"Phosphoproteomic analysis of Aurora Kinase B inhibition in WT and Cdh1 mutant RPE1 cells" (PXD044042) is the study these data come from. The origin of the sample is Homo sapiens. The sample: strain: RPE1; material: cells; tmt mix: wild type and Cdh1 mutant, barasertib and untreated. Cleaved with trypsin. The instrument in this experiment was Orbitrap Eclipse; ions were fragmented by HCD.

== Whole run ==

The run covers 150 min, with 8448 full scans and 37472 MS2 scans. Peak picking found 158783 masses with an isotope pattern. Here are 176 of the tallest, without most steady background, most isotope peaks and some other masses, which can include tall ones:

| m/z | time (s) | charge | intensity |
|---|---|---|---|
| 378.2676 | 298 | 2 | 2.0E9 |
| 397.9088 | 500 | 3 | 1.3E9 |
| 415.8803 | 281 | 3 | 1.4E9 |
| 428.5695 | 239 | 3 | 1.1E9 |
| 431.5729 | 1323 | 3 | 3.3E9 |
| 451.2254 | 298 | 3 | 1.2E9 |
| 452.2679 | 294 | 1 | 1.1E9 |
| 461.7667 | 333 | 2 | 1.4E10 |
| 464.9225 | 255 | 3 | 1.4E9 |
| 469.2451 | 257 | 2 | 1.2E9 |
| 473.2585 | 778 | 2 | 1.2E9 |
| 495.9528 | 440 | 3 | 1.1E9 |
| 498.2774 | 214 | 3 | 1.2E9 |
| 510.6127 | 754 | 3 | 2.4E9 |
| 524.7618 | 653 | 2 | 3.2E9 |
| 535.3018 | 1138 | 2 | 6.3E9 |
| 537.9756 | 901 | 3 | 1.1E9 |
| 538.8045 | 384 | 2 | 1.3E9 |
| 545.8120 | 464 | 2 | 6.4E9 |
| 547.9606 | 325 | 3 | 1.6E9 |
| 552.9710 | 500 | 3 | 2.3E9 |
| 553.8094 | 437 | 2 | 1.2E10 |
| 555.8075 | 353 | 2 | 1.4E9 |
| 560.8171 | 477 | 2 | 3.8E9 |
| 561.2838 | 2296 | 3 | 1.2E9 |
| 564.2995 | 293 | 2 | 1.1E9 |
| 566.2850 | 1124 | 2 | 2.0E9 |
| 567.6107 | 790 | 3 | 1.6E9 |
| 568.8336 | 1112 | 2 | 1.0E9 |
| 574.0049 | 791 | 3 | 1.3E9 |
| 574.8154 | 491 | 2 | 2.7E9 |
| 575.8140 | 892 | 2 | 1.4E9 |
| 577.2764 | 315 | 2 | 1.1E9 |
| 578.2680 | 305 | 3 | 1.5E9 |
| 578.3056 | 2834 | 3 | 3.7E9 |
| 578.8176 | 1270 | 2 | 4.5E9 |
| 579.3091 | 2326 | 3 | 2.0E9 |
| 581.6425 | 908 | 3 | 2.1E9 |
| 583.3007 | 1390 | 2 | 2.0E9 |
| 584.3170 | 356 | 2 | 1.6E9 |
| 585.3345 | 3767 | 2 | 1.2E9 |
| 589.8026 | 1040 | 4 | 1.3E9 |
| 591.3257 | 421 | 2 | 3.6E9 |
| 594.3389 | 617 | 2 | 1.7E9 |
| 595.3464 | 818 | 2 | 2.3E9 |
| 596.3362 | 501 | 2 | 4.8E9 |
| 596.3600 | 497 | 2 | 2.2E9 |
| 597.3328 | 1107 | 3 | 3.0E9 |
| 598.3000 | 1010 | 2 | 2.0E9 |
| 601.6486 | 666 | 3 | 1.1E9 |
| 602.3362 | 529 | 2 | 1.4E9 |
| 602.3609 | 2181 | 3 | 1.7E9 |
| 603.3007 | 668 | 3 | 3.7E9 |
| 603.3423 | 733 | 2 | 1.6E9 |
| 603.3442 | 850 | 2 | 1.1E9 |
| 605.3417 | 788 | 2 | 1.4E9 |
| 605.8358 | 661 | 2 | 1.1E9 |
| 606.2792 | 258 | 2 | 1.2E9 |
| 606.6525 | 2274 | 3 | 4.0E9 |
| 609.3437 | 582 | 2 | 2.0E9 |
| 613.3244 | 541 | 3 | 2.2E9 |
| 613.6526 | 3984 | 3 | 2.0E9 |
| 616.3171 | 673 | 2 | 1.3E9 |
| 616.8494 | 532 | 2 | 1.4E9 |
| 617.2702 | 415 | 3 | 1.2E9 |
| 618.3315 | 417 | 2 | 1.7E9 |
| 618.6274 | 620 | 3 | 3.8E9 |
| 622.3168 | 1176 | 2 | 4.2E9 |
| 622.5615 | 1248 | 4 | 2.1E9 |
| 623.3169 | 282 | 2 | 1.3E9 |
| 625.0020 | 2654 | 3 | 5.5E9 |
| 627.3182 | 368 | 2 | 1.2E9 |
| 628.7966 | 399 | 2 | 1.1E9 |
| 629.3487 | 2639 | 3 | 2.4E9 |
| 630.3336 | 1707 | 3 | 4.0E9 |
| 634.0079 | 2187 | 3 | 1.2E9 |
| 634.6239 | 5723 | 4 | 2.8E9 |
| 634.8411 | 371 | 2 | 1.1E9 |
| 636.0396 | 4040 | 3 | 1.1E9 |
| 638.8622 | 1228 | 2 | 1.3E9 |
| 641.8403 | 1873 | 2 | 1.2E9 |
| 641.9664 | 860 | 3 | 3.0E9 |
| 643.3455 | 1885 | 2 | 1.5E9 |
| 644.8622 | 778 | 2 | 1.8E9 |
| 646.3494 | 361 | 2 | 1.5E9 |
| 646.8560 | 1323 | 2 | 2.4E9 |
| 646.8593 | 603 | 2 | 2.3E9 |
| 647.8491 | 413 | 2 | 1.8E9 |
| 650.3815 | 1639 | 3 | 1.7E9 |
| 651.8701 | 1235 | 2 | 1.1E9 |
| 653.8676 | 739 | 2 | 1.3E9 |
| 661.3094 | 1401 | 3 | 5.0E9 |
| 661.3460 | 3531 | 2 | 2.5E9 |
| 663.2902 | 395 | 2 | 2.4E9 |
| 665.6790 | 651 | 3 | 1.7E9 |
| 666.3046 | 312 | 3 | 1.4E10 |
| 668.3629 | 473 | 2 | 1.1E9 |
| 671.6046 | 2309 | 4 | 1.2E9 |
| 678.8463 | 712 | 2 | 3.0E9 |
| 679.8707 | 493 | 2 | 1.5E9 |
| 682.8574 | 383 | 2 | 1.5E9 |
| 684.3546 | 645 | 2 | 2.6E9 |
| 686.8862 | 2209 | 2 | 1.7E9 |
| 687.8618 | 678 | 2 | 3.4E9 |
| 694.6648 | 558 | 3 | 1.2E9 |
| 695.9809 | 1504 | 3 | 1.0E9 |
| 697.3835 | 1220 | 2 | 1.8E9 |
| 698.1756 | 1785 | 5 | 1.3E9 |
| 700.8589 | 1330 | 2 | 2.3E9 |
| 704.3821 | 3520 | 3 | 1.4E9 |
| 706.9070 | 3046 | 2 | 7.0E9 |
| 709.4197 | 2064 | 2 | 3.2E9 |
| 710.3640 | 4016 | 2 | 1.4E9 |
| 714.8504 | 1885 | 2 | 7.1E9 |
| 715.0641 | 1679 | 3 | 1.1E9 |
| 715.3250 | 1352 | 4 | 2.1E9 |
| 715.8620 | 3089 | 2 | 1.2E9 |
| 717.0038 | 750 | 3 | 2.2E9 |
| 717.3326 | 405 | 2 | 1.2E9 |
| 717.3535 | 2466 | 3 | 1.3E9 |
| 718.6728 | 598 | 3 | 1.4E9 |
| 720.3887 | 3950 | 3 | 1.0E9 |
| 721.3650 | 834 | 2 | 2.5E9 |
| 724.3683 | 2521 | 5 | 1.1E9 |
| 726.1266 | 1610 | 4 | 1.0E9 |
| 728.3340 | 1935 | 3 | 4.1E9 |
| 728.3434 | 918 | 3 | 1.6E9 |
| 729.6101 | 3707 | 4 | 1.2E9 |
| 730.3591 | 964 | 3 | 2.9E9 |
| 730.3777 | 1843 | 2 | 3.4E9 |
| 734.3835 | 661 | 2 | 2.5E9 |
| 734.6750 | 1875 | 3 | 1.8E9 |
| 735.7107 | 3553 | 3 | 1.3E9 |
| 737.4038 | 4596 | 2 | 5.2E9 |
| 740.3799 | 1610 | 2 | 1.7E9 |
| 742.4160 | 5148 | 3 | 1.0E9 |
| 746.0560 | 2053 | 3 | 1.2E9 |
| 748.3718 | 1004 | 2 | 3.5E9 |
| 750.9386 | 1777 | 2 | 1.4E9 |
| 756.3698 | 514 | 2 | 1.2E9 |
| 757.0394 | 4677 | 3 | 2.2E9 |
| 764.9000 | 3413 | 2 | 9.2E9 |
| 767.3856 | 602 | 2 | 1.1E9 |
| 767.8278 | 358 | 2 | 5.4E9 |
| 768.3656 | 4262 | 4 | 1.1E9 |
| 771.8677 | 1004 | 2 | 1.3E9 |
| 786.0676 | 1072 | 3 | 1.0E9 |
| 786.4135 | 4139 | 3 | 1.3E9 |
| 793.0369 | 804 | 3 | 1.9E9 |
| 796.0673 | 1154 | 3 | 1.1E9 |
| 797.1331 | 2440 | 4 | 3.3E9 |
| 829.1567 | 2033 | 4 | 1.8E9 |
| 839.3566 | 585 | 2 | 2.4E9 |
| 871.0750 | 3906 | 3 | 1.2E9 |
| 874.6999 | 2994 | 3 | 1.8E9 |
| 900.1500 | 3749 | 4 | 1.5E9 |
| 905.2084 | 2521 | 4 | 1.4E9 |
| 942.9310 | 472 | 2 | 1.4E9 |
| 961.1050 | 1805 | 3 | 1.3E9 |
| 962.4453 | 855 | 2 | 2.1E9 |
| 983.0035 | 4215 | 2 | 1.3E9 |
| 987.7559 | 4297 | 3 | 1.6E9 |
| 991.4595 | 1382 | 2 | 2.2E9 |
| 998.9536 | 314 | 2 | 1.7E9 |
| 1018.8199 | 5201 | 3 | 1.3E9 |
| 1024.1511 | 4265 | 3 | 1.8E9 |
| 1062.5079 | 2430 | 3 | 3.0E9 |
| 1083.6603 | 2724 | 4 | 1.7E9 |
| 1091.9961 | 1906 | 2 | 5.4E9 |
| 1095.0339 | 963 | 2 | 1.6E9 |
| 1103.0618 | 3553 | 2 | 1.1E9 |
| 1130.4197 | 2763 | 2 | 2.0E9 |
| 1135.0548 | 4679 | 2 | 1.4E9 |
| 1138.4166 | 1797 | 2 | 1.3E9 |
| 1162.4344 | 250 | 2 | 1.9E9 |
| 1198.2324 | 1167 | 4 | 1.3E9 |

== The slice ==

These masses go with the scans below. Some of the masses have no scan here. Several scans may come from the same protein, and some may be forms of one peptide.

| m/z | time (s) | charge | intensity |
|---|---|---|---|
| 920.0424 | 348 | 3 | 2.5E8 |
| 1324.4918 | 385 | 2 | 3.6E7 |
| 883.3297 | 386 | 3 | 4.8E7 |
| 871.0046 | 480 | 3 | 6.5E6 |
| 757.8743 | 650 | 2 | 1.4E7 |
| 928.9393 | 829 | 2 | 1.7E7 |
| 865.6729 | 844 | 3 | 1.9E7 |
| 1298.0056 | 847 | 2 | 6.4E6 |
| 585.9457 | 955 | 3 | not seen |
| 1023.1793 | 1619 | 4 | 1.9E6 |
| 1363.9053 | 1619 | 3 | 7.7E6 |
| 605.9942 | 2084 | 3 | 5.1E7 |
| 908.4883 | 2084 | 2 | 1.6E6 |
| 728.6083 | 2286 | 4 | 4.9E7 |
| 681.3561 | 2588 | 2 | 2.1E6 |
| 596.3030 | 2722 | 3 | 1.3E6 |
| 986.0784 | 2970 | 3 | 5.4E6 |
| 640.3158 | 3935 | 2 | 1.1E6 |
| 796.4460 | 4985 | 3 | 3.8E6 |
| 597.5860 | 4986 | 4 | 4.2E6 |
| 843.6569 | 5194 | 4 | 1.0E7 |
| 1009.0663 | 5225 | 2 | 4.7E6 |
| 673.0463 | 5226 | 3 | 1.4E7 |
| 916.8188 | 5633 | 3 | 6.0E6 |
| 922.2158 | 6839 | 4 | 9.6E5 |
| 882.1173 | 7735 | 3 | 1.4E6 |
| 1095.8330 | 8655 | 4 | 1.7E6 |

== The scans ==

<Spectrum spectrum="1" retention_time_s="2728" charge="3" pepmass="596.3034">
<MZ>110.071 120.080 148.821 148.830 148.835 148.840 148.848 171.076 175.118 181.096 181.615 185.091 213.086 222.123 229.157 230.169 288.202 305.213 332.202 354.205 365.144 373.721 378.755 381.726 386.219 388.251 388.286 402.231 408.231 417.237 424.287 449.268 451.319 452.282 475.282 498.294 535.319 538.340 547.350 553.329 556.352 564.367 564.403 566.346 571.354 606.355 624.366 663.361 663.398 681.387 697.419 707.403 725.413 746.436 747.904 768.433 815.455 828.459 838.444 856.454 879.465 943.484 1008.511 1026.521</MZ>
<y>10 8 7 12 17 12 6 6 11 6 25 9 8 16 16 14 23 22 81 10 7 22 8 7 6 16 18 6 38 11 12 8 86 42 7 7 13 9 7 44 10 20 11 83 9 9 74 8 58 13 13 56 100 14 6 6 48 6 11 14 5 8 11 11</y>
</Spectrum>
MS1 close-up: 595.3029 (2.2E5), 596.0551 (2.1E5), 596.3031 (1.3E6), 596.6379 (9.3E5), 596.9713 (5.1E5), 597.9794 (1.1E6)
Rank 1: [+304.2071]-FTATMST[+79.9663]PDK[+304.2071] (prob. 0.99)
Ions assigned: 120.080 [immonium F], 185.091 [int PD-CO], 213.086 [int PD], 305.213 [cleaved tag], 332.202 [y3++], 373.721 [y4-H3PO4++], 417.237 [y5-H3PO4++], 424.287 [a1], 451.319 [y1], 452.282 [b1], 535.319 [b2-H2O], 553.329 [b2], 566.346 [y2], 606.355 [b3-H2O], 624.366 [b3], 663.398 [y3], 697.419 [a4], 707.403 [b4-H2O], 725.413 [b4], 746.436 [y4-H3PO4], 828.459 [a5], 838.444 [b5-H2O], 856.454 [b5], 943.484 [b6], 1026.521 [b7-H3PO4]

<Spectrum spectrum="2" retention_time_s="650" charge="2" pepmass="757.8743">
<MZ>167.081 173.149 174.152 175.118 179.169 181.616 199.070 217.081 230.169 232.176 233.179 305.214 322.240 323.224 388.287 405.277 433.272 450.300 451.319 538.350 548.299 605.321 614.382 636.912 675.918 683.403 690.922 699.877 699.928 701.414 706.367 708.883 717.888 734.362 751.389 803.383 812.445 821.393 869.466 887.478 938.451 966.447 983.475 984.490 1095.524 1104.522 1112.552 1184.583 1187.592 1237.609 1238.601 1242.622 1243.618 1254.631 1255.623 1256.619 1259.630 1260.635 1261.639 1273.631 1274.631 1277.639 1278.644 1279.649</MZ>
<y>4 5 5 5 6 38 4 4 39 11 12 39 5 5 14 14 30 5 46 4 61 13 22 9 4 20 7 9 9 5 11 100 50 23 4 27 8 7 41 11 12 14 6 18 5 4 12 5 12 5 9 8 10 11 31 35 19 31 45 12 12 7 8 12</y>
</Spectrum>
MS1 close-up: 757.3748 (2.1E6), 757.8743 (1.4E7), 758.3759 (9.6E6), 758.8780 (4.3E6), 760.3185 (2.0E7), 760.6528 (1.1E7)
Rank 1: [+304.2071]-QDGES[+79.9663]YK[+304.2071] (prob. 0.99)
Ions assigned: 305.214 [cleaved tag], 405.277 [a1], 433.272 [b1], 451.319 [y1], 548.299 [b2], 605.321 [b3], 614.382 [y2], 683.403 [y3-H3PO4], 706.367 [a4], 708.883 [parent-H3PO4++], 734.362 [b4], 803.383 [b5-H3PO4], 812.445 [y4-H3PO4], 869.466 [y5-H3PO4], 966.447 [b6-H3PO4], 984.490 [y6-H3PO4]

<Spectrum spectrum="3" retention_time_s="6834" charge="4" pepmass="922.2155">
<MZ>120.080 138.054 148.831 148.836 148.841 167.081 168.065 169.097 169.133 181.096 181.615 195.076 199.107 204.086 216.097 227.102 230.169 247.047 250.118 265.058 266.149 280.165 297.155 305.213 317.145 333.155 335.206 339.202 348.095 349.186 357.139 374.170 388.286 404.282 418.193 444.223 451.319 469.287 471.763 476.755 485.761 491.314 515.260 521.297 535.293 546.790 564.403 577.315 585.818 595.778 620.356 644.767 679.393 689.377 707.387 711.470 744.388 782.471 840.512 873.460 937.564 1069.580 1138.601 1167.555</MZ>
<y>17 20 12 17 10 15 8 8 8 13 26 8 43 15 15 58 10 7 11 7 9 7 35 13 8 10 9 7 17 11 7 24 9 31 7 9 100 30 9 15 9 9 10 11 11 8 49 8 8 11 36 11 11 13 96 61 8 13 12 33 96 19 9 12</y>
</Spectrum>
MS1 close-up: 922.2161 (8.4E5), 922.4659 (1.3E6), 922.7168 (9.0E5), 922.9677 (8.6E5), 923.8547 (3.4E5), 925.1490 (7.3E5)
Rank 1: [+304.2071]-VSESPS[+79.9663]PVTTNT[+79.9663]PAQFASVSPTVPEFLK[+304.2071] (prob. 0.40); or [+304.2071]-VSESPS[+79.9663]PVTTNTPAQFASVS[+79.9663]PTVPEFLK[+304.2071] (prob. 0.30); or [+304.2071]-VSESPS[+79.9663]PVTTNTPAQFAS[+79.9663]VSPTVPEFLK[+304.2071] (prob. 0.10); or [+304.2071]-VSESPS[+79.9663]PVTT[+79.9663]NTPAQFASVSPTVPEFLK[+304.2071] (prob. 0.05)
The fragments leave the site open.
Ions assigned for the first candidate: 120.080 [immonium F], 169.097 [int PA], 181.096 [int PT-H2O], 199.107 [int PT], 216.097 [int TN], 227.102 [int PE], 247.047 [int PS[+79.9663]-H2O], 265.058 [int PS[+79.9663]], 297.155 [int PAQ], 305.213 [cleaved tag], 317.145 [int TTN], 374.170 [int PEF], 404.282 [b1], 444.223 [int PAQF], 451.319 [y1], 469.287 [y5++], 491.314 [b2], 515.260 [int PAQFA], 564.403 [y2], 620.356 [b3], 679.393 [a4], 689.377 [b4-H2O], 707.387 [b4], 711.470 [y3], 840.512 [y4], 873.460 [b6-H3PO4], 937.564 [y5], 1069.580 [b8-H3PO4], 1167.555 [b8]

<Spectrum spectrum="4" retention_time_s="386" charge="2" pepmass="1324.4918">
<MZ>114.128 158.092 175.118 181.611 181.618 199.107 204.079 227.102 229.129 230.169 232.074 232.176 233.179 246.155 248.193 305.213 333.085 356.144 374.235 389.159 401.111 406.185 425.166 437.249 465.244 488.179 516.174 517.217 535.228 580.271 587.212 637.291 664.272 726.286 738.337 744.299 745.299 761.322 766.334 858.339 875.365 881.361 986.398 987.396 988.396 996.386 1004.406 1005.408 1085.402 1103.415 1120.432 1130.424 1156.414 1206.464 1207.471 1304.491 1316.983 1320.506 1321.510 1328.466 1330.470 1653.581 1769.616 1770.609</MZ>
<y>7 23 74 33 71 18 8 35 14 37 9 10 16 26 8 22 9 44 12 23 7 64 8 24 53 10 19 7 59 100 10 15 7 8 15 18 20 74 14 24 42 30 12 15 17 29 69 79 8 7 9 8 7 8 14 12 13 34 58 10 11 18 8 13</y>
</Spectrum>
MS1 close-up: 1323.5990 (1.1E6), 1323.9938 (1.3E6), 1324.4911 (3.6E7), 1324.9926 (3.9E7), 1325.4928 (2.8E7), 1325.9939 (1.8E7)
Rank 1: [+304.2071]-C[+57.0215]DGEDDC[+57.0215]GDNSDENPEEC[+57.0215]AR (prob. 0.99)
Ions assigned: 158.092 [y1-NH3], 175.118 [y1], 199.107 [int PE-CO], 204.079 [int C[+57.0215]A-CO], 227.102 [int PE], 229.129 [y2-NH3], 232.074 [int C[+57.0215]A], 246.155 [y2], 305.213 [cleaved tag], 333.085 [int DC[+57.0215]G], 356.144 [int PEE], 389.159 [y3-NH3], 406.185 [y3], 437.249 [a1], 465.244 [b1], 516.174 [int PEEC[+57.0215]], 517.217 [y4-H2O], 535.228 [y4], 580.271 [b2], 587.212 [int PEEC[+57.0215]A], 637.291 [b3], 664.272 [y5], 738.337 [a4], 744.299 [y6-NH3], 761.322 [y6], 766.334 [b4], 858.339 [y7-NH3], 875.365 [y7], 881.361 [b5], 986.398 [y8-H2O], 987.396 [y8-H2O M+1], 988.396 [y8-H2O M+2], 996.386 [b6], 1004.406 [y8], 1005.408 [y8 M+1], 1156.414 [b7], 1206.464 [y10], 1320.506 [y11], 1328.466 [b9]

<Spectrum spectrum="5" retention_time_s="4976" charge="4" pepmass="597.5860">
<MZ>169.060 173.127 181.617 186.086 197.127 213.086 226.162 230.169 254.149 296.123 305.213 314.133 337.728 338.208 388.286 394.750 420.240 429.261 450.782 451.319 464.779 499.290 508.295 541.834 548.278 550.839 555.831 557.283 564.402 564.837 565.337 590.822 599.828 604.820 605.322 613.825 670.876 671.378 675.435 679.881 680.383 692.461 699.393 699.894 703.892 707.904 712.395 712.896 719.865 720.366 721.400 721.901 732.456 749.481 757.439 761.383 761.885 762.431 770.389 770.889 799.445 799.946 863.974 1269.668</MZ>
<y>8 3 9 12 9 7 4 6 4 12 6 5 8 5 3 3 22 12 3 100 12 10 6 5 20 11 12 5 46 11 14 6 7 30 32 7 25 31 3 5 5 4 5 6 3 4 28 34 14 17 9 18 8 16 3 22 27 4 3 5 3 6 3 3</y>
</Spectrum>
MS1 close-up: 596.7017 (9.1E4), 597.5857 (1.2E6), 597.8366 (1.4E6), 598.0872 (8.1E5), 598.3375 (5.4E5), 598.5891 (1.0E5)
Rank 1: [+304.2071]-DVRLS[+79.9663]ASLPDTVGQLK[+304.2071] (prob. 0.99)
Ions assigned: 186.086 [int GQ], 213.086 [int PD], 226.162 [y1++], 296.123 [int PDT-H2O], 305.213 [cleaved tag], 314.133 [int PDT], 338.208 [b3++], 394.750 [b4++], 420.240 [b1], 429.261 [b5-H3PO4++], 451.319 [y1], 464.779 [b6-H3PO4++], 508.295 [b7-H3PO4++], 548.278 [b7-H2O++], 557.283 [b7++], 564.402 [y2], 564.837 [b8-H3PO4++], 565.337 [b8-H3PO4++ M+1], 604.820 [b8-H2O++], 605.322 [b8-H2O++ M+1], 613.825 [b8++], 670.876 [b10-H3PO4++], 671.378 [b10-H3PO4++ M+1], 675.435 [y3-NH3], 692.461 [y3], 719.865 [b10++], 720.366 [b10++ M+1], 721.400 [b11-H3PO4++], 732.456 [y4-NH3], 749.481 [y4], 761.383 [b11-H2O++], 761.885 [b11-H2O++ M+1], 770.389 [b11++], 770.889 [b11++ M+1], 799.445 [b13-H3PO4++], 799.946 [b13-H3PO4++ M+1]

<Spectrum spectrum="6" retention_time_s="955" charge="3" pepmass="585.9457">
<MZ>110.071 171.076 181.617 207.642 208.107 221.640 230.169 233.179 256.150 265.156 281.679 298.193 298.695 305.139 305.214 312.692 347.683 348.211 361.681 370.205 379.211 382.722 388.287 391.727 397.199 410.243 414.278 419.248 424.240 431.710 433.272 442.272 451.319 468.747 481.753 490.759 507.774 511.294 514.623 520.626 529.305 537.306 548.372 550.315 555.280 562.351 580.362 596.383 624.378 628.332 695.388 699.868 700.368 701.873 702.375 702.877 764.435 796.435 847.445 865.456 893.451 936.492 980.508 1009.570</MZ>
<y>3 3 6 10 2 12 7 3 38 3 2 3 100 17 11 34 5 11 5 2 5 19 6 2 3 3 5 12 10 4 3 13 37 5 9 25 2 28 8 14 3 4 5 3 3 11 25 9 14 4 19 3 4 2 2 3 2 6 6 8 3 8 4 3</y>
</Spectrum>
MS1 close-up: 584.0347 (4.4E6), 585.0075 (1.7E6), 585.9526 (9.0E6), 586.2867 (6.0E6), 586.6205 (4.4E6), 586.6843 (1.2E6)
Rank 1: [+304.2071]-HS[+79.9663]LAS[+79.9663]TDEK[+304.2071] (prob. 0.98)
Ions assigned: 110.071 [immonium H], 221.640 [b1++], 256.150 [b2-H3PO4++], 281.679 [y2-H2O++], 305.139 [b2++], 305.214 [cleaved tag], 312.692 [b3-H3PO4++], 348.211 [b4-H3PO4++], 361.681 [b3++], 397.199 [b4++], 414.278 [a1], 431.710 [b5-H3PO4++], 442.272 [b1], 451.319 [y1], 468.747 [y6-H3PO4++], 511.294 [b2-H3PO4], 562.351 [y2-H2O], 580.362 [y2], 624.378 [b3-H3PO4], 695.388 [y3], 796.435 [y4], 865.456 [y5-H3PO4], 936.492 [y6-H3PO4]

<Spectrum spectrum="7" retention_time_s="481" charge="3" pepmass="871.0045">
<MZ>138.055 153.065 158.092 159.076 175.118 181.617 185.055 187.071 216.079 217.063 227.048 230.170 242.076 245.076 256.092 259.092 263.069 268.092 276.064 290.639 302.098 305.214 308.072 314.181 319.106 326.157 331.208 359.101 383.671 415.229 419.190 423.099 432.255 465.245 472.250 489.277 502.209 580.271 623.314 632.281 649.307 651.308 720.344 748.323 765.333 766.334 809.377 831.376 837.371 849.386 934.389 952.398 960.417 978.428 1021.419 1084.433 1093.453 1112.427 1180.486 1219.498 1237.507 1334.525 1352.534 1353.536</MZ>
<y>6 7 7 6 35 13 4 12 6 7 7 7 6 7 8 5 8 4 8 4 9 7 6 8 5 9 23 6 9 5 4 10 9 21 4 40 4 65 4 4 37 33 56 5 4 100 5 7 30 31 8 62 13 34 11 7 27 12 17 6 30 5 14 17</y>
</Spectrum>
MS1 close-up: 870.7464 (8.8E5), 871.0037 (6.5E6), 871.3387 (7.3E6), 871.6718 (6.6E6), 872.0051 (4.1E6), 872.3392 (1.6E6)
Rank 1: [+304.2071]-C[+57.0215]DADADC[+57.0215]M[+15.9949]DGSDEEAC[+57.0215]GTGVR (prob. 0.99)
Ions assigned: 158.092 [y1-NH3], 159.076 [int GT], 175.118 [y1], 187.071 [int DA], 245.076 [int DE], 259.092 [int EE], 263.069 [int M[+15.9949]D], 276.064 [int DC[+57.0215]], 302.098 [int DAD], 305.214 [cleaved tag], 308.072 [int C[+57.0215]M[+15.9949]], 314.181 [y3-NH3], 319.106 [int C[+57.0215]GT], 331.208 [y3], 415.229 [y4-NH3], 423.099 [int DC[+57.0215]M[+15.9949]], 432.255 [y4], 465.245 [b1], 472.250 [y5-NH3], 489.277 [y5], 580.271 [b2], 623.314 [a3], 632.281 [y6-NH3], 649.307 [y6], 651.308 [b3], 720.344 [y7], 748.323 [b4-H2O], 766.334 [b4], 809.377 [a5], 831.376 [y8-H2O], 837.371 [b5], 849.386 [y8], 934.389 [b6-H2O], 952.398 [b6], 960.417 [y9-H2O], 978.428 [y9], 1084.433 [a7], 1093.453 [y10], 1112.427 [b7], 1180.486 [y11], 1219.498 [y12-H2O], 1237.507 [y12], 1334.525 [y13-H2O], 1352.534 [y13], 1353.536 [y13 M+1]

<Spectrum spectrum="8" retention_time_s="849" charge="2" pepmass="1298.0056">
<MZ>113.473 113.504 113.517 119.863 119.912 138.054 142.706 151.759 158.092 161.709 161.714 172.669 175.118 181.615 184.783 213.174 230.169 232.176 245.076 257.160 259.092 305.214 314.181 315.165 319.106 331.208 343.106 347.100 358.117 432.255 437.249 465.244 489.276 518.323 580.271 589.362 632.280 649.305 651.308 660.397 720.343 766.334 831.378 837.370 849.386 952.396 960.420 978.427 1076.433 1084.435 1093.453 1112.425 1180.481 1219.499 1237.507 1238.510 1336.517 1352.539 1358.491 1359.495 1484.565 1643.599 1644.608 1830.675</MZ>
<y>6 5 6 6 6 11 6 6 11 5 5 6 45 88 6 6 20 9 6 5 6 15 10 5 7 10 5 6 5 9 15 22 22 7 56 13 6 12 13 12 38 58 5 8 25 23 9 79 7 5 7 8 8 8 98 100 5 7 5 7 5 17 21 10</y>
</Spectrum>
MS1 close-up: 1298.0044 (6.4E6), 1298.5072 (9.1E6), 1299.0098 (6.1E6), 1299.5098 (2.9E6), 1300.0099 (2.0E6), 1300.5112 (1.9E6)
Against scan 7, this peptide measures about 16.00 Da lighter. Shared peaks include that scan's y6, y7, y8, y9, y10, y11, y12 and y13.
Rank 1: [+304.2071]-C[+57.0215]DADADC[+57.0215]MDGSDEEAC[+57.0215]GTGVR (prob. 0.99)
Ions assigned: 158.092 [y1-NH3], 175.118 [y1], 245.076 [int DE], 257.160 [y2-NH3], 259.092 [int EE], 305.214 [cleaved tag], 314.181 [y3-NH3], 315.165 [int GTGV], 319.106 [int C[+57.0215]GT], 331.208 [y3], 347.100 [int ADC[+57.0215]], 432.255 [y4], 437.249 [a1], 465.244 [b1], 489.276 [y5], 580.271 [b2], 632.280 [y6-NH3], 649.305 [y6], 651.308 [b3], 720.343 [y7], 766.334 [b4], 831.378 [y8-H2O], 837.370 [b5], 849.386 [y8], 952.396 [b6], 960.420 [y9-H2O], 978.427 [y9], 1076.433 [y10-NH3], 1084.435 [a7], 1093.453 [y10], 1112.425 [b7], 1180.481 [y11], 1219.499 [y12-H2O], 1237.507 [y12], 1238.510 [y12 M+1], 1352.539 [y13], 1358.491 [b9], 1359.495 [b9 M+1], 1643.599 [y15], 1644.608 [y15 M+1]

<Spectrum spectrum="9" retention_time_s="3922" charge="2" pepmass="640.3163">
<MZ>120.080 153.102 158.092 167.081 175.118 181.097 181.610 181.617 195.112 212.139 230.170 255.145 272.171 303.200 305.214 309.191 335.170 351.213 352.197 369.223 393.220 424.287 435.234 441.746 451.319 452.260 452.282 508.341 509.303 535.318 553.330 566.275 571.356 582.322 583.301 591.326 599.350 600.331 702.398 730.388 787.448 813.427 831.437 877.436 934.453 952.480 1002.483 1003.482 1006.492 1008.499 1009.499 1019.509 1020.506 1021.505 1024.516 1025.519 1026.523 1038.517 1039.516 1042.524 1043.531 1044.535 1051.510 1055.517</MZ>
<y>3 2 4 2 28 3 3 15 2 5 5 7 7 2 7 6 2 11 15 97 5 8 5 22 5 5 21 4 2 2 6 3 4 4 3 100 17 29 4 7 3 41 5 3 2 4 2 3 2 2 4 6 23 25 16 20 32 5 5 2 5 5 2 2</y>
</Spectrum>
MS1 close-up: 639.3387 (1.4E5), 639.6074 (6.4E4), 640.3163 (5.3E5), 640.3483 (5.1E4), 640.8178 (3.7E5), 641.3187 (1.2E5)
Rank 1: [+304.2071]-FFMT[+79.9663]PPR (prob. 0.99)
Ions assigned: 120.080 [immonium F], 158.092 [y1-NH3], 175.118 [y1], 195.112 [int PP], 255.145 [y2-NH3], 272.171 [y2], 305.214 [cleaved tag], 351.213 [y3-H2O], 352.197 [y3-NH3], 369.223 [y3], 424.287 [a1], 452.260 [y4-H3PO4], 452.282 [b1], 571.356 [a2], 583.301 [y5-H3PO4], 591.326 [parent-H3PO4++], 599.350 [b2], 702.398 [a3], 730.388 [b3], 813.427 [b4-H3PO4]

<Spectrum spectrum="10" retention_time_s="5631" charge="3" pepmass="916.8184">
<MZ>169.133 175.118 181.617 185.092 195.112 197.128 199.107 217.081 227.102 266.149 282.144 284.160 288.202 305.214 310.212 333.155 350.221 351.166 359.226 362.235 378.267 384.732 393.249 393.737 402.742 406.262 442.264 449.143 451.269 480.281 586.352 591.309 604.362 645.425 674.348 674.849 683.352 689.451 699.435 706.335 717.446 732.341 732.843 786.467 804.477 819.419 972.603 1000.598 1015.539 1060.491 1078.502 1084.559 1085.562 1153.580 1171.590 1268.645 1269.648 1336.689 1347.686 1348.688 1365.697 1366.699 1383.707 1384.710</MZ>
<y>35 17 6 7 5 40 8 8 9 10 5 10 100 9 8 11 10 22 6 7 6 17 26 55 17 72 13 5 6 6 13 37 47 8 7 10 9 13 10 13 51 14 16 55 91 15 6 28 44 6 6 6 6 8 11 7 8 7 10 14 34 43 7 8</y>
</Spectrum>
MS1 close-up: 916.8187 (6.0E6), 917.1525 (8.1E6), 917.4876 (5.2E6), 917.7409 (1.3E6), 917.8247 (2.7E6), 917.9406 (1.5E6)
Rank 1: [+304.2071]-TPTISPVITAPPSS[+79.9663]PVLDTSDIR (prob. 0.90); or [+304.2071]-TPTISPVITAPPS[+79.9663]SPVLDTSDIR (prob. 0.05)
The fragments leave the site open.
Ions assigned for the first candidate: 169.133 [int PV-CO], 175.118 [y1], 185.092 [int SP], 195.112 [int PP], 197.128 [int PV], 199.107 [int PT], 217.081 [int DT], 266.149 [int APP], 282.144 [int PPS], 284.160 [int SPV], 288.202 [y2], 305.214 [cleaved tag], 310.212 [int PVI], 378.267 [a1], 406.262 [b1], 449.143 [int PPSS[+79.9663]], 586.352 [b3-H2O], 591.309 [y5], 604.362 [b3], 683.352 [y13-H3PO4++], 689.451 [a4], 699.435 [b4-H2O], 706.335 [y6], 717.446 [b4], 732.341 [y13++], 732.843 [y13++ M+1], 786.467 [b5-H2O], 804.477 [b5], 819.419 [y7], 972.603 [a7], 1000.598 [b7], 1015.539 [y9], 1084.559 [y10-H3PO4], 1085.562 [y10-H3PO4 M+1], 1171.590 [y11-H3PO4], 1268.645 [y12-H3PO4], 1269.648 [y12-H3PO4 M+1], 1365.697 [y13-H3PO4], 1366.699 [y13-H3PO4 M+1]

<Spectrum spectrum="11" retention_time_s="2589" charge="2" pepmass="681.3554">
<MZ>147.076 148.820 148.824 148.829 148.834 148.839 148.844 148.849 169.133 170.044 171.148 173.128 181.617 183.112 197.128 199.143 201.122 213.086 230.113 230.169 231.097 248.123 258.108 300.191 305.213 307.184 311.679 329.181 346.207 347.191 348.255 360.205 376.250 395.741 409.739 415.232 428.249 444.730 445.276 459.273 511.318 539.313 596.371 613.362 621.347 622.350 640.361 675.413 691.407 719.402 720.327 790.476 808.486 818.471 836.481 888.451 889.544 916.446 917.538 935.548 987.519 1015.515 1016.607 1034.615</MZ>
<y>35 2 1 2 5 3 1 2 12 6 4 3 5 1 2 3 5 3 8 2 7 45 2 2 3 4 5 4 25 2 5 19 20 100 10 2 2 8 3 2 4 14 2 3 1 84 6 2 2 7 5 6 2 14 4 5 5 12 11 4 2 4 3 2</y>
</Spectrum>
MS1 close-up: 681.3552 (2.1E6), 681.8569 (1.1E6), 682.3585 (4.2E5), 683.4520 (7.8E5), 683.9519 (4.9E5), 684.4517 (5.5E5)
Rank 1: [+304.2071]-AYT[+79.9663]PVVVTQ (prob. 0.99)
Ions assigned: 147.076 [y1], 169.133 [int PV-CO], 171.148 [int VV-CO], 173.128 [int VT-CO], 183.112 [int VT-H2O], 197.128 [int PV], 199.143 [int VV], 201.122 [int VT], 230.113 [y2-H2O], 231.097 [y2-NH3], 248.123 [y2], 300.191 [int VVT], 305.213 [cleaved tag], 329.181 [y3-H2O], 347.191 [y3], 348.255 [a1], 376.250 [b1], 428.249 [y4-H2O], 511.318 [a2], 539.313 [b2], 622.350 [b3-H3PO4], 719.402 [b4-H3PO4], 720.327 [b3], 818.471 [b5-H3PO4], 888.451 [a5], 916.446 [b5], 917.538 [b6-H3PO4], 987.519 [a6], 1015.515 [b6], 1016.607 [b7-H3PO4]

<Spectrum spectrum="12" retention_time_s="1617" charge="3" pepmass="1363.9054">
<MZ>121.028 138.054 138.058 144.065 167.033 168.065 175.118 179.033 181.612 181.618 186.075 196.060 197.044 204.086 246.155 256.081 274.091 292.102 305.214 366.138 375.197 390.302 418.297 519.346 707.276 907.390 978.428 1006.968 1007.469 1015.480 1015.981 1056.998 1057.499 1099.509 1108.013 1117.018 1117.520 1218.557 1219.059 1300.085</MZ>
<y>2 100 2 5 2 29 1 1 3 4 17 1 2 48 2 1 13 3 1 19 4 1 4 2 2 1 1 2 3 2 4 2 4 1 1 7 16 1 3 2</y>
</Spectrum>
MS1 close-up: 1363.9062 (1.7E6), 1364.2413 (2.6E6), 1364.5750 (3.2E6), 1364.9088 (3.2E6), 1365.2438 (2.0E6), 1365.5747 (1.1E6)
Rank 1: [+304.2071]-LTSC[+57.0215]ATNASIC[+57.0215]GDEAR with an N-glycan of about 2060 Da, composition not settled (prob. 0.90)
Ions assigned: 138.054 [oxonium HexNAc fragment], 144.065 [oxonium HexNAc fragment], 168.065 [oxonium HexNAc-2H2O], 175.118 [y1], 186.075 [oxonium HexNAc-H2O], 204.086 [oxonium HexNAc], 246.155 [y2], 274.091 [oxonium NeuAc-H2O], 292.102 [oxonium NeuAc], 305.214 [cleaved tag], 366.138 [oxonium HexHexNAc], 375.197 [y3], 390.302 [a1], 418.297 [b1], 519.346 [b2], 707.276 [y6], 907.390 [y8], 978.428 [y9], 1015.480 [Y0++], 1015.981 [Y0++ M+1], 1117.018 [Y1++], 1117.520 [Y1++ M+1], 1218.557 [Y2++], 1219.059 [Y2++ M+1]

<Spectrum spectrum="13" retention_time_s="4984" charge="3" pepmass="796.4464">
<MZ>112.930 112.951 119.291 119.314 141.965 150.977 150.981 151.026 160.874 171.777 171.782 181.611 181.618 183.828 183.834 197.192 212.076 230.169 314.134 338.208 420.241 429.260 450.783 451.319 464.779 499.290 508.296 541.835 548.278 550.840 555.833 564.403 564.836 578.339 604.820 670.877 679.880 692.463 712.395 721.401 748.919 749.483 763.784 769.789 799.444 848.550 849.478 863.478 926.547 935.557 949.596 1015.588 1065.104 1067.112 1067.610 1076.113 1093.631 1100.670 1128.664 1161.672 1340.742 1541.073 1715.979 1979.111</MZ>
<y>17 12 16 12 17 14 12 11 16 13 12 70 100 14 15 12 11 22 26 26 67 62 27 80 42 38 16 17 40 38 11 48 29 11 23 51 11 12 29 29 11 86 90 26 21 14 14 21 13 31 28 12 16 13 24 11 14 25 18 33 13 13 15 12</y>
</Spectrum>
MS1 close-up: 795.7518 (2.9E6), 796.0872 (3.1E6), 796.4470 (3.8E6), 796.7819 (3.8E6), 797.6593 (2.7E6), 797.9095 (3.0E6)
The same neutral mass as scan 5, at another charge and at about the same time. Shared peaks include that scan's b1, b3++, y1, y2, y3 and y4.
Rank 1: [+304.2071]-DVRLS[+79.9663]ASLPDTVGQLK[+304.2071] (prob. 0.99)
Ions assigned: 314.134 [int PDT], 338.208 [b3++], 420.241 [b1], 429.260 [b5-H3PO4++], 451.319 [y1], 464.779 [b6-H3PO4++], 508.296 [b7-H3PO4++], 548.278 [b7-H2O++], 564.403 [y2], 564.836 [b8-H3PO4++], 604.820 [b8-H2O++], 670.877 [b10-H3PO4++], 692.463 [y3], 721.401 [b11-H3PO4++], 749.483 [y4], 763.784 [parent-H3PO4+++], 799.444 [b13-H3PO4++], 848.550 [y5], 863.478 [b14-H3PO4++], 935.557 [y15-H3PO4++], 949.596 [y6], 1015.588 [b7-H3PO4], 1128.664 [b8-H3PO4], 1161.672 [y8], 1340.742 [b10-H3PO4]

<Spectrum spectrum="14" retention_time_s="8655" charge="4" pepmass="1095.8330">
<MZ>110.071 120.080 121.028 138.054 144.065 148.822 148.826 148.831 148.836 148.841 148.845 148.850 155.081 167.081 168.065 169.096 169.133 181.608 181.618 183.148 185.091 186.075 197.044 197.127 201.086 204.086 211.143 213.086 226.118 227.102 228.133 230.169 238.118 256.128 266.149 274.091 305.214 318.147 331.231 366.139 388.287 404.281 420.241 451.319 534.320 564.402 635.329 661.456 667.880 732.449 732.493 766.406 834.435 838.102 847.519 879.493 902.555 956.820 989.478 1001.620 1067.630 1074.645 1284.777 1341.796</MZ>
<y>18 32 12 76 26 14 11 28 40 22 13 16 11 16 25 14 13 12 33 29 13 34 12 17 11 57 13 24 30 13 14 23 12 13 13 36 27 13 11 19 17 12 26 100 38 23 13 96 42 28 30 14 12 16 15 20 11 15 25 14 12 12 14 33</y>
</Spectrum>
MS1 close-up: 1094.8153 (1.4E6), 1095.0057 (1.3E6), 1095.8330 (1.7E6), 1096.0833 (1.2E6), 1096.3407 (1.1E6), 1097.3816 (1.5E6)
Rank 1: [+304.2071]-DSQK[+304.2071]PTS[+79.9663]PLQSAGDHLEEELDLLLNLDAPIK[+304.2071] at M+1 (prob. 0.60); or [+304.2071]-DSQK[+304.2071]PT[+79.9663]SPLQ[+0.9840]SAGDHLEEELDLLLNLDAPIK[+304.2071] (prob. 0.20); or [+304.2071]-DSQK[+304.2071]PT[+79.9663]SPLQSAGDHLEEELDLLLNLDAPIK[+304.2071] at M+1 (prob. 0.10)
Ions assigned for the first candidate: 110.071 [immonium H], 305.214 [cleaved tag], 331.231 [y3++], 420.241 [b1], 451.319 [y1], 534.320 [b4++], 564.402 [y2], 635.329 [b3], 661.456 [y3], 667.880 [b7-H3PO4++], 732.493 [y4], 847.519 [y5], 989.478 [b21+++], 1067.630 [b4], 1074.645 [y7]

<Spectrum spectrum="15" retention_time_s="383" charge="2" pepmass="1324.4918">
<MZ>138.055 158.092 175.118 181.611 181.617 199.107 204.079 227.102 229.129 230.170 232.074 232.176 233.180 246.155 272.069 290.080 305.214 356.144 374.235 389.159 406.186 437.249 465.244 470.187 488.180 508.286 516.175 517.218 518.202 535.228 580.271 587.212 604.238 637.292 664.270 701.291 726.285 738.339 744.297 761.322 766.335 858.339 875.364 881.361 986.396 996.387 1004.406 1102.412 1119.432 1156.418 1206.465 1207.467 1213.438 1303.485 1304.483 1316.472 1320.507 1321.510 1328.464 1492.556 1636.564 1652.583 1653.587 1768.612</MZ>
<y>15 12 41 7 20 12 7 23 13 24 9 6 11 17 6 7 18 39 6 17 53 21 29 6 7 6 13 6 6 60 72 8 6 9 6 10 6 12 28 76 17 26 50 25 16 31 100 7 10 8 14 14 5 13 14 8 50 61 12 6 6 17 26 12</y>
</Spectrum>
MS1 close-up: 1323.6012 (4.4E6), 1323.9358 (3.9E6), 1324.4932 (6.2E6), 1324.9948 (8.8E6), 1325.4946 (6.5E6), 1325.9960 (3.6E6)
Same precursor as scan 4 and at about the same time. Shared peaks include that scan's y3, y4, y5, y6, y7, y8, y10 and y11.
Rank 1: [+304.2071]-C[+57.0215]DGEDDC[+57.0215]GDNSDENPEEC[+57.0215]AR (prob. 0.99)
Ions assigned: 158.092 [y1-NH3], 175.118 [y1], 199.107 [int PE-CO], 204.079 [int C[+57.0215]A-CO], 227.102 [int PE], 229.129 [y2-NH3], 232.074 [int C[+57.0215]A], 246.155 [y2], 272.069 [int EC[+57.0215]-H2O], 290.080 [int EC[+57.0215]], 305.214 [cleaved tag], 356.144 [int PEE], 389.159 [y3-NH3], 406.186 [y3], 437.249 [a1], 465.244 [b1], 470.187 [int ENPE], 516.175 [int PEEC[+57.0215]], 517.218 [y4-H2O], 518.202 [y4-NH3], 535.228 [y4], 580.271 [b2], 587.212 [int PEEC[+57.0215]A], 637.292 [b3], 664.270 [y5], 738.339 [a4], 744.297 [y6-NH3], 761.322 [y6], 766.335 [b4], 858.339 [y7-NH3], 875.364 [y7], 881.361 [b5], 986.396 [y8-H2O], 996.387 [b6], 1004.406 [y8], 1102.412 [y9-NH3], 1119.432 [y9], 1156.418 [b7], 1206.465 [y10], 1207.467 [y10 M+1], 1213.438 [b8], 1303.485 [y11-NH3], 1304.483 [y11-NH3 M+1], 1320.507 [y11], 1321.510 [y11 M+1], 1328.464 [b9], 1492.556 [y13], 1652.583 [y14], 1653.587 [y14 M+1]

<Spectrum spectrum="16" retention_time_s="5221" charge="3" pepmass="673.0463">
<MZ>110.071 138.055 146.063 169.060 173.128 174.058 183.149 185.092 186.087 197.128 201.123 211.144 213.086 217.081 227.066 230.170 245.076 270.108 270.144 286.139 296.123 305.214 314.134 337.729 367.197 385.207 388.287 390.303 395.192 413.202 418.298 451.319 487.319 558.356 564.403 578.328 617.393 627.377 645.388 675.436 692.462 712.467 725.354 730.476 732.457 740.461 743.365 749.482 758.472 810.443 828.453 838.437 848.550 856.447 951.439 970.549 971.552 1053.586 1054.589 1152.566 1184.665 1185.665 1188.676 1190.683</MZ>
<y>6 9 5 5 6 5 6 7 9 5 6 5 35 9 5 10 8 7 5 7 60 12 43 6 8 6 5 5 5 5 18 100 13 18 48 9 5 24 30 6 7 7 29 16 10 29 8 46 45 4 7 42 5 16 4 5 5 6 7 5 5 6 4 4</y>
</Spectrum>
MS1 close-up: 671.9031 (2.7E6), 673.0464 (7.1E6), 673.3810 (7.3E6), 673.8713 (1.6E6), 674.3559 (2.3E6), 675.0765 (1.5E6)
Relative to scan 5, the neutral mass is about 370.20 Da lighter. The peaks in common include that scan's y1, y2, y3 and y4.
Rank 1: [+304.2071]-LS[+79.9663]ASLPDTVGQLK[+304.2071] (prob. 0.99)
Ions assigned: 173.128 [int SL-CO], 183.149 [int LP-CO], 185.092 [int PD-CO], 186.087 [int GQ], 201.123 [int SL], 211.144 [int LP], 213.086 [int PD], 217.081 [int DT], 296.123 [int PDT-H2O], 305.214 [cleaved tag], 314.134 [int PDT], 390.303 [a1], 413.202 [int SLPD], 418.298 [b1], 451.319 [y1], 487.319 [b2-H3PO4], 558.356 [b3-H3PO4], 564.403 [y2], 645.388 [b4-H3PO4], 675.436 [y3-NH3], 692.462 [y3], 725.354 [b4-H2O], 732.457 [y4-NH3], 743.365 [b4], 749.482 [y4], 758.472 [b5-H3PO4], 828.453 [a5], 838.437 [b5-H2O], 848.550 [y5], 856.447 [b5], 970.549 [b7-H3PO4], 971.552 [b7-H3PO4 M+1]

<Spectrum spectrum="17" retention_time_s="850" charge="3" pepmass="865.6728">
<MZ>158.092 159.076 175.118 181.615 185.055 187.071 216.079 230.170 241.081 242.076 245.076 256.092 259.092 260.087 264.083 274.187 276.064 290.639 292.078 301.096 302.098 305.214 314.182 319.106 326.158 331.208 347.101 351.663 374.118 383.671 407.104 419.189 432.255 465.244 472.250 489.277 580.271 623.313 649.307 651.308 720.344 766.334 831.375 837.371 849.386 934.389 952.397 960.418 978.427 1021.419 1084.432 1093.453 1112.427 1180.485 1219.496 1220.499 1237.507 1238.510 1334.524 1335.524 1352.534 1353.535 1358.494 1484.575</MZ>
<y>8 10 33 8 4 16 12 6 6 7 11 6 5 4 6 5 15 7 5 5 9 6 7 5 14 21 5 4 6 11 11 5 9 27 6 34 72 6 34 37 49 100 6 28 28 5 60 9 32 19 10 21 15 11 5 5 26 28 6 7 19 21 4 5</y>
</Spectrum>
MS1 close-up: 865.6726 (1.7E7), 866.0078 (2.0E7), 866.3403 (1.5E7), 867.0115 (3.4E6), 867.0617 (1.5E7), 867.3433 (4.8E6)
The same neutral mass as scan 8, at another charge and at about the same time. The peaks in common include that scan's y6, y7, y8, y9, y10, y11, y12 and y13.
Rank 1: [+304.2071]-C[+57.0215]DADADC[+57.0215]MDGSDEEAC[+57.0215]GTGVR (prob. 0.99)
Ions assigned: 158.092 [y1-NH3], 159.076 [int GT], 175.118 [y1], 187.071 [int DA], 241.081 [int EE-H2O], 242.076 [int DGS-H2O], 245.076 [int DE], 259.092 [int EE], 260.087 [int DGS], 264.083 [int C[+57.0215]M-CO], 274.187 [y2], 276.064 [int DC[+57.0215]], 292.078 [int C[+57.0215]M], 301.096 [int C[+57.0215]GT-H2O], 302.098 [int DAD], 305.214 [cleaved tag], 314.182 [y3-NH3], 319.106 [int C[+57.0215]GT], 331.208 [y3], 347.101 [int ADC[+57.0215]], 374.118 [int DEE], 407.104 [int DC[+57.0215]M], 432.255 [y4], 465.244 [b1], 472.250 [y5-NH3], 489.277 [y5], 580.271 [b2], 623.313 [a3], 649.307 [y6], 651.308 [b3], 720.344 [y7], 766.334 [b4], 831.375 [y8-H2O], 837.371 [b5], 849.386 [y8], 934.389 [b6-H2O], 952.397 [b6], 960.418 [y9-H2O], 978.427 [y9], 1084.432 [a7], 1093.453 [y10], 1112.427 [b7], 1180.485 [y11], 1219.496 [y12-H2O], 1220.499 [y12-H2O M+1], 1237.507 [y12], 1238.510 [y12 M+1], 1334.524 [y13-H2O], 1335.524 [y13-H2O M+1], 1352.534 [y13], 1353.535 [y13 M+1], 1358.494 [b9]

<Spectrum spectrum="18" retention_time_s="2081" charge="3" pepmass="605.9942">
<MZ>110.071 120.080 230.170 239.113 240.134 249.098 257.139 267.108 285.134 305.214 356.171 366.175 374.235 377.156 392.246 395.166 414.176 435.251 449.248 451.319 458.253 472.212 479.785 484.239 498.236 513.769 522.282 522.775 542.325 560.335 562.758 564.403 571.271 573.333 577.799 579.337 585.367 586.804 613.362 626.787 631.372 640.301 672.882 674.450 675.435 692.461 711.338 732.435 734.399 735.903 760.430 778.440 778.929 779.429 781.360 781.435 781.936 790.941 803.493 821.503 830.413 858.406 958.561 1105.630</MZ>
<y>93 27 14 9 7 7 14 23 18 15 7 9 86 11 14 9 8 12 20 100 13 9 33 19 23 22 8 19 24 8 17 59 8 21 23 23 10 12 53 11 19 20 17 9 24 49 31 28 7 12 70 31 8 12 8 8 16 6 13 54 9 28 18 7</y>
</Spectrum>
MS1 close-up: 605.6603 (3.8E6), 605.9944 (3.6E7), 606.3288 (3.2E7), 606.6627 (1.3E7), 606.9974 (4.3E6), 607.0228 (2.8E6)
Rank 1: [+304.2071]-S[+79.9663]PAAFHEQIK[+304.2071] (prob. 0.99)
Ions assigned: 110.071 [immonium H], 120.080 [immonium F], 239.113 [int HE-CO], 240.134 [int PAA], 249.098 [int HE-H2O], 257.139 [int FH-CO], 267.108 [int HE], 285.134 [int FH], 305.214 [cleaved tag], 356.171 [int AFH], 377.156 [int HEQ-H2O], 395.166 [int HEQ], 414.176 [int FHE], 449.248 [b6-H3PO4++], 451.319 [y1], 472.212 [b1], 479.785 [y5++], 498.236 [b6++], 513.769 [b7-H3PO4++], 542.325 [b3-H3PO4], 562.758 [b7++], 564.403 [y2], 573.333 [parent-H3PO4+++], 577.799 [b8-H3PO4++], 613.362 [b4-H3PO4], 626.787 [b8++], 640.301 [b3], 672.882 [y9++], 674.450 [y3-H2O], 675.435 [y3-NH3], 692.461 [y3], 711.338 [b4], 760.430 [b5-H3PO4], 803.493 [y4-H2O], 821.503 [y4], 830.413 [a5], 858.406 [b5], 958.561 [y5], 1105.630 [y6]

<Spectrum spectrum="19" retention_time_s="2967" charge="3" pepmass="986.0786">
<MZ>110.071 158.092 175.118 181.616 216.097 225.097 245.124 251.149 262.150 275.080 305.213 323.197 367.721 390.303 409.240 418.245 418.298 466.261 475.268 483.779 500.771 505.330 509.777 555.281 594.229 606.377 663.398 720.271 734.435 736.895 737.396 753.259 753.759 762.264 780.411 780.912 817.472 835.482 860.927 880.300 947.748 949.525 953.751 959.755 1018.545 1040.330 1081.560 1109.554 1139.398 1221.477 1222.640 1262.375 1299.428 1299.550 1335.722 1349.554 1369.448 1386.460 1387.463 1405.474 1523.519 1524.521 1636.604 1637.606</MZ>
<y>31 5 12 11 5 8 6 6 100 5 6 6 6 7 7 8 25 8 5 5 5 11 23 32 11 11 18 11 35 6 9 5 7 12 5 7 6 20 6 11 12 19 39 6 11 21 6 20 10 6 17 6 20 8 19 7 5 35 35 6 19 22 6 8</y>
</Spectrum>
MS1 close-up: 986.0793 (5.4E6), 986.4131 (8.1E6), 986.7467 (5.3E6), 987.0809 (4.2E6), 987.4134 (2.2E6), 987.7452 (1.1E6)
Rank 1: [+304.2071]-LSTGATNC[+57.0215]LLHSC[+57.0215]VC[+57.0215]C[+57.0215]GS[+79.9663]C[+57.0215]GDSR (prob. 0.99)
Ions assigned: 110.071 [immonium H], 158.092 [y1-NH3], 175.118 [y1], 216.097 [int TN], 225.097 [int HS], 245.124 [y2-NH3], 251.149 [int LH], 262.150 [y2], 275.080 [int NC[+57.0215]], 305.213 [cleaved tag], 390.303 [a1], 418.298 [b1], 505.330 [b2], 594.229 [y5], 606.377 [b3], 663.398 [b4], 720.271 [y7-H3PO4], 734.435 [b5], 736.895 [b11++], 737.396 [b11++ M+1], 762.264 [y13-H3PO4++], 780.411 [b12++], 780.912 [b12++ M+1], 817.472 [b6-H2O], 835.482 [b6], 880.300 [y8-H3PO4], 949.525 [b7], 1040.330 [y9-H3PO4], 1081.560 [a8], 1109.554 [b8], 1139.398 [y10-H3PO4], 1222.640 [b9], 1299.428 [y11-H3PO4], 1335.722 [b10], 1386.460 [y12-H3PO4], 1387.463 [y12-H3PO4 M+1], 1523.519 [y13-H3PO4], 1524.521 [y13-H3PO4 M+1], 1636.604 [y14-H3PO4], 1637.606 [y14-H3PO4 M+1]

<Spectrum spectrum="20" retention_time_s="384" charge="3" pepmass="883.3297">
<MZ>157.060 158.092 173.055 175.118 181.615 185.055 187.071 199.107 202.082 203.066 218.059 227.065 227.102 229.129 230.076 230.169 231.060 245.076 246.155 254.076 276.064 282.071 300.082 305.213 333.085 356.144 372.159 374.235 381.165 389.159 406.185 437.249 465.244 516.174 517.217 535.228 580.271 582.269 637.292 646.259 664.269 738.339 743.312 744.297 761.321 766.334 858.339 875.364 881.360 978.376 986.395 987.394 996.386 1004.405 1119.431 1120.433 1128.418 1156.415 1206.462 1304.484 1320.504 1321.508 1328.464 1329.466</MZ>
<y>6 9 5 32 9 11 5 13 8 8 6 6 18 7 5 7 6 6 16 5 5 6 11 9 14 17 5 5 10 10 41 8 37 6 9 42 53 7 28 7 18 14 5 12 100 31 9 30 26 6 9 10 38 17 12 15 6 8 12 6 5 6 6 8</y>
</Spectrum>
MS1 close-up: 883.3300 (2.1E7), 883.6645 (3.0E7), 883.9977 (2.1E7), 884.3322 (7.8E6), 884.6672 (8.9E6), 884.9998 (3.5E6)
The same neutral mass as scan 4, in a different charge state and at about the same time. Recurring here: that scan's y3, y4, y5, y6, y7, y8, y10 and y11.
Rank 1: [+304.2071]-C[+57.0215]DGEDDC[+57.0215]GDNSDENPEEC[+57.0215]AR (prob. 0.99)
Ions assigned: 158.092 [y1-NH3], 173.055 [int DG], 175.118 [y1], 185.055 [int SD-H2O], 187.071 [int GE], 199.107 [int PE-CO], 202.082 [int NS], 203.066 [int SD], 218.059 [int C[+57.0215]G], 227.065 [int ED-H2O], 227.102 [int PE], 229.129 [y2-NH3], 230.076 [int DN], 231.060 [int DD], 245.076 [int ED], 246.155 [y2], 276.064 [int DC[+57.0215]], 305.213 [cleaved tag], 333.085 [int DC[+57.0215]G], 356.144 [int PEE], 372.159 [y6-H2O++], 381.165 [y6++], 389.159 [y3-NH3], 406.185 [y3], 437.249 [a1], 465.244 [b1], 516.174 [int PEEC[+57.0215]], 517.217 [y4-H2O], 535.228 [y4], 580.271 [b2], 637.292 [b3], 646.259 [y5-H2O], 664.269 [y5], 738.339 [a4], 743.312 [y6-H2O], 744.297 [y6-NH3], 761.321 [y6], 766.334 [b4], 858.339 [y7-NH3], 875.364 [y7], 881.360 [b5], 978.376 [b6-H2O], 986.395 [y8-H2O], 987.394 [y8-H2O M+1], 996.386 [b6], 1004.405 [y8], 1119.431 [y9], 1120.433 [y9 M+1], 1128.418 [a7], 1156.415 [b7], 1206.462 [y10], 1320.504 [y11], 1321.508 [y11 M+1], 1328.464 [b9], 1329.466 [b9 M+1]

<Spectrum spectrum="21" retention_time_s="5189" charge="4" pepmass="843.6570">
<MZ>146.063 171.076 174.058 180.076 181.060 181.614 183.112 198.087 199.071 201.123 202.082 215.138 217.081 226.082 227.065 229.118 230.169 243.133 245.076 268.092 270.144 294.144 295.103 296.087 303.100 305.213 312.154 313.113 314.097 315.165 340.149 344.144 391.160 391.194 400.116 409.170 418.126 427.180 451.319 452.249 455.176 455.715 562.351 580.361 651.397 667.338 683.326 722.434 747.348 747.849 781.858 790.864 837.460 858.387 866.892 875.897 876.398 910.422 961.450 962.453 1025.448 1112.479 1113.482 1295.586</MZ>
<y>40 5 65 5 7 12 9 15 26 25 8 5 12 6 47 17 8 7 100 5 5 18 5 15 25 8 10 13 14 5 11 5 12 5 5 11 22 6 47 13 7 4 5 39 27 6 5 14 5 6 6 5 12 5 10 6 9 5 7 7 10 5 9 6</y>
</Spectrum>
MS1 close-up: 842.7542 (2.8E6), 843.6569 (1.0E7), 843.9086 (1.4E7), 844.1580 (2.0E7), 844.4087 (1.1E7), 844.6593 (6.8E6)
Rank 1: [+304.2071]-M[+15.9949]TNNEDSLS[+79.9663]PTSSTLSNLELDAAEK[+304.2071] (prob. 0.55); or [+304.2071]-M[+15.9949]TNNEDSLSPTS[+79.9663]STLSNLELDAAEK[+304.2071] (prob. 0.05); or [+304.2071]-M[+15.9949]TNNEDSLSPTSS[+79.9663]TLSNLELDAAEK[+304.2071] (prob. 0.05); or [+304.2071]-M[+15.9949]TNNEDSLSPTSSTLS[+79.9663]NLELDAAEK[+304.2071] (prob. 0.05)
The fragments leave the site open.
Ions assigned for the first candidate: 305.213 [cleaved tag], 315.165 [int LSN], 451.319 [y1], 452.249 [b1], 562.351 [y2-H2O], 580.361 [y2], 651.397 [y3], 667.338 [b3], 722.434 [y4], 837.460 [y5], 910.422 [b5], 961.450 [b6-CH4SO], 962.453 [b6-CH4SO M+1], 1025.448 [b6], 1112.479 [b7]

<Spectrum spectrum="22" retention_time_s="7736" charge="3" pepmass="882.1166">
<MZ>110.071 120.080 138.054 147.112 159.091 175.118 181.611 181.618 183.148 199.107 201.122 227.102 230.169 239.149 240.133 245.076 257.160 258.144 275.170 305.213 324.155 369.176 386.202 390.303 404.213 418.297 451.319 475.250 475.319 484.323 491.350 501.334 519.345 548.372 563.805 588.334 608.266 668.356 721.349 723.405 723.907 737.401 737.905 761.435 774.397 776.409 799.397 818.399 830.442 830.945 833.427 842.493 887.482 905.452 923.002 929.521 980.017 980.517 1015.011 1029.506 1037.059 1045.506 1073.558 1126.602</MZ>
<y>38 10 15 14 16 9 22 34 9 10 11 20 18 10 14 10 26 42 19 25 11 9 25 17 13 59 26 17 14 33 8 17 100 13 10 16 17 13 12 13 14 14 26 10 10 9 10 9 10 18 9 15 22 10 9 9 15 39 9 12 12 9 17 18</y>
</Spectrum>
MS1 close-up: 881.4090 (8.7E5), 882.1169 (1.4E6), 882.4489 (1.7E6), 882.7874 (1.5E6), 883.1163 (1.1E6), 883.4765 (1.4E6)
Rank 1: unidentified

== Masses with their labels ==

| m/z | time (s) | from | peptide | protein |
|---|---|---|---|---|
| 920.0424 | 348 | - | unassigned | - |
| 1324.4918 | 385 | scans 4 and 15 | [+304.2071]-C[+57.0215]DGEDDC[+57.0215]GDNSDENPEEC[+57.0215]AR | LRP1 |
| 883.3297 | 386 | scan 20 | [+304.2071]-C[+57.0215]DGEDDC[+57.0215]GDNSDENPEEC[+57.0215]AR | LRP1 |
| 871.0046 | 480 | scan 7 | [+304.2071]-C[+57.0215]DADADC[+57.0215]M[+15.9949]DGSDEEAC[+57.0215]GTGVR | LRP1 |
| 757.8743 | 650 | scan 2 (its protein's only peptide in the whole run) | [+304.2071]-QDGES[+79.9663]YK[+304.2071] | JAM3 (rests on one peptide) |
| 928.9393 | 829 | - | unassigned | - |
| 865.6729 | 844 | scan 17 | [+304.2071]-C[+57.0215]DADADC[+57.0215]MDGSDEEAC[+57.0215]GTGVR | LRP1 |
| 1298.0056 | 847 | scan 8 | [+304.2071]-C[+57.0215]DADADC[+57.0215]MDGSDEEAC[+57.0215]GTGVR | LRP1 |
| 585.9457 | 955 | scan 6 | [+304.2071]-HS[+79.9663]LAS[+79.9663]TDEK[+304.2071] | LRP1 |
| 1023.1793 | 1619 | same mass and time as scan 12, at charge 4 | [+304.2071]-LTSC[+57.0215]ATNASIC[+57.0215]GDEAR plus an N-glycan near 2060 Da; its composition is open | LRP1 |
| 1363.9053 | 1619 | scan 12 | [+304.2071]-LTSC[+57.0215]ATNASIC[+57.0215]GDEAR plus an N-glycan near 2060 Da; its composition is open | LRP1 |
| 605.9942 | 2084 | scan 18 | [+304.2071]-S[+79.9663]PAAFHEQIK[+304.2071] | MRTFB |
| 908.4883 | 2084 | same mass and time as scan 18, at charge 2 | [+304.2071]-S[+79.9663]PAAFHEQIK[+304.2071] | MRTFB |
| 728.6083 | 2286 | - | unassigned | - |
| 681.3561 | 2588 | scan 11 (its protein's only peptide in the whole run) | [+304.2071]-AYT[+79.9663]PVVVTQ | CDK11A (rests on one peptide) |
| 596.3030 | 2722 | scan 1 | [+304.2071]-FTATMST[+79.9663]PDK[+304.2071] | LIN9 |
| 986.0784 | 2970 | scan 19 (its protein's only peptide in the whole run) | [+304.2071]-LSTGATNC[+57.0215]LLHSC[+57.0215]VC[+57.0215]C[+57.0215]GS[+79.9663]C[+57.0215]GDSR | ZFYVE28 (rests on one peptide) |
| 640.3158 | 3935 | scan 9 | [+304.2071]-FFMT[+79.9663]PPR | LIN9 |
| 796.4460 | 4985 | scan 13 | [+304.2071]-DVRLS[+79.9663]ASLPDTVGQLK[+304.2071] | UBTD1 |
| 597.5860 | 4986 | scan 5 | [+304.2071]-DVRLS[+79.9663]ASLPDTVGQLK[+304.2071] | UBTD1 |
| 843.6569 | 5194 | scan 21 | [+304.2071]-M[+15.9949]TNNEDSLS[+79.9663]PTSSTLSNLELDAAEK[+304.2071] (uncertain) | MRTFB, if the peptide is right |
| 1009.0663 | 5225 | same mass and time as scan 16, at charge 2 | [+304.2071]-LS[+79.9663]ASLPDTVGQLK[+304.2071] | UBTD1 |
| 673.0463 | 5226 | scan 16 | [+304.2071]-LS[+79.9663]ASLPDTVGQLK[+304.2071] | UBTD1 |
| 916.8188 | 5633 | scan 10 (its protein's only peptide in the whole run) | [+304.2071]-TPTISPVITAPPSS[+79.9663]PVLDTSDIR (site uncertain) | BICD1 (rests on one peptide) |
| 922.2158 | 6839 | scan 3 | [+304.2071]-VSESPS[+79.9663]PVTTNT[+79.9663]PAQFASVSPTVPEFLK[+304.2071] (site uncertain) | MRTFB |
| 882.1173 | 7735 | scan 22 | unassigned | - |
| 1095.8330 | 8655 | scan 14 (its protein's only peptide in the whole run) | [+304.2071]-DSQK[+304.2071]PTS[+79.9663]PLQSAGDHLEEELDLLLNLDAPIK[+304.2071] at M+1 (modification uncertain) | AVEN (rests on one peptide) |

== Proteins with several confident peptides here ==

- Scans 1 and 9: 2 peptides of Protein lin-9 homolog (LIN9, Q5TKA1). These scans cover residues 90-99 and 294-300 of its 542 residues.
- Scans 3 and 18: 2 peptides of Myocardin-related transcription factor B (MRTFB, Q9ULH7). These scans cover residues 66-75 and 206-233 of its 1088 residues. Scan 21 may belong here too.
- Scans 4, 6, 7, 8, 12, 15, 17 and 20: 4 peptides of Prolow-density lipoprotein receptor-related protein 1 (LRP1, Q07954). These scans cover residues 3632-3652, 3673-3692, 3782-3797 and 4519-4527 of its 4544 residues.
- Scans 5, 13 and 16: 2 peptides of Ubiquitin domain-containing protein 1 (UBTD1, Q9HAC8). These scans cover residues 160-175 of its 227 residues.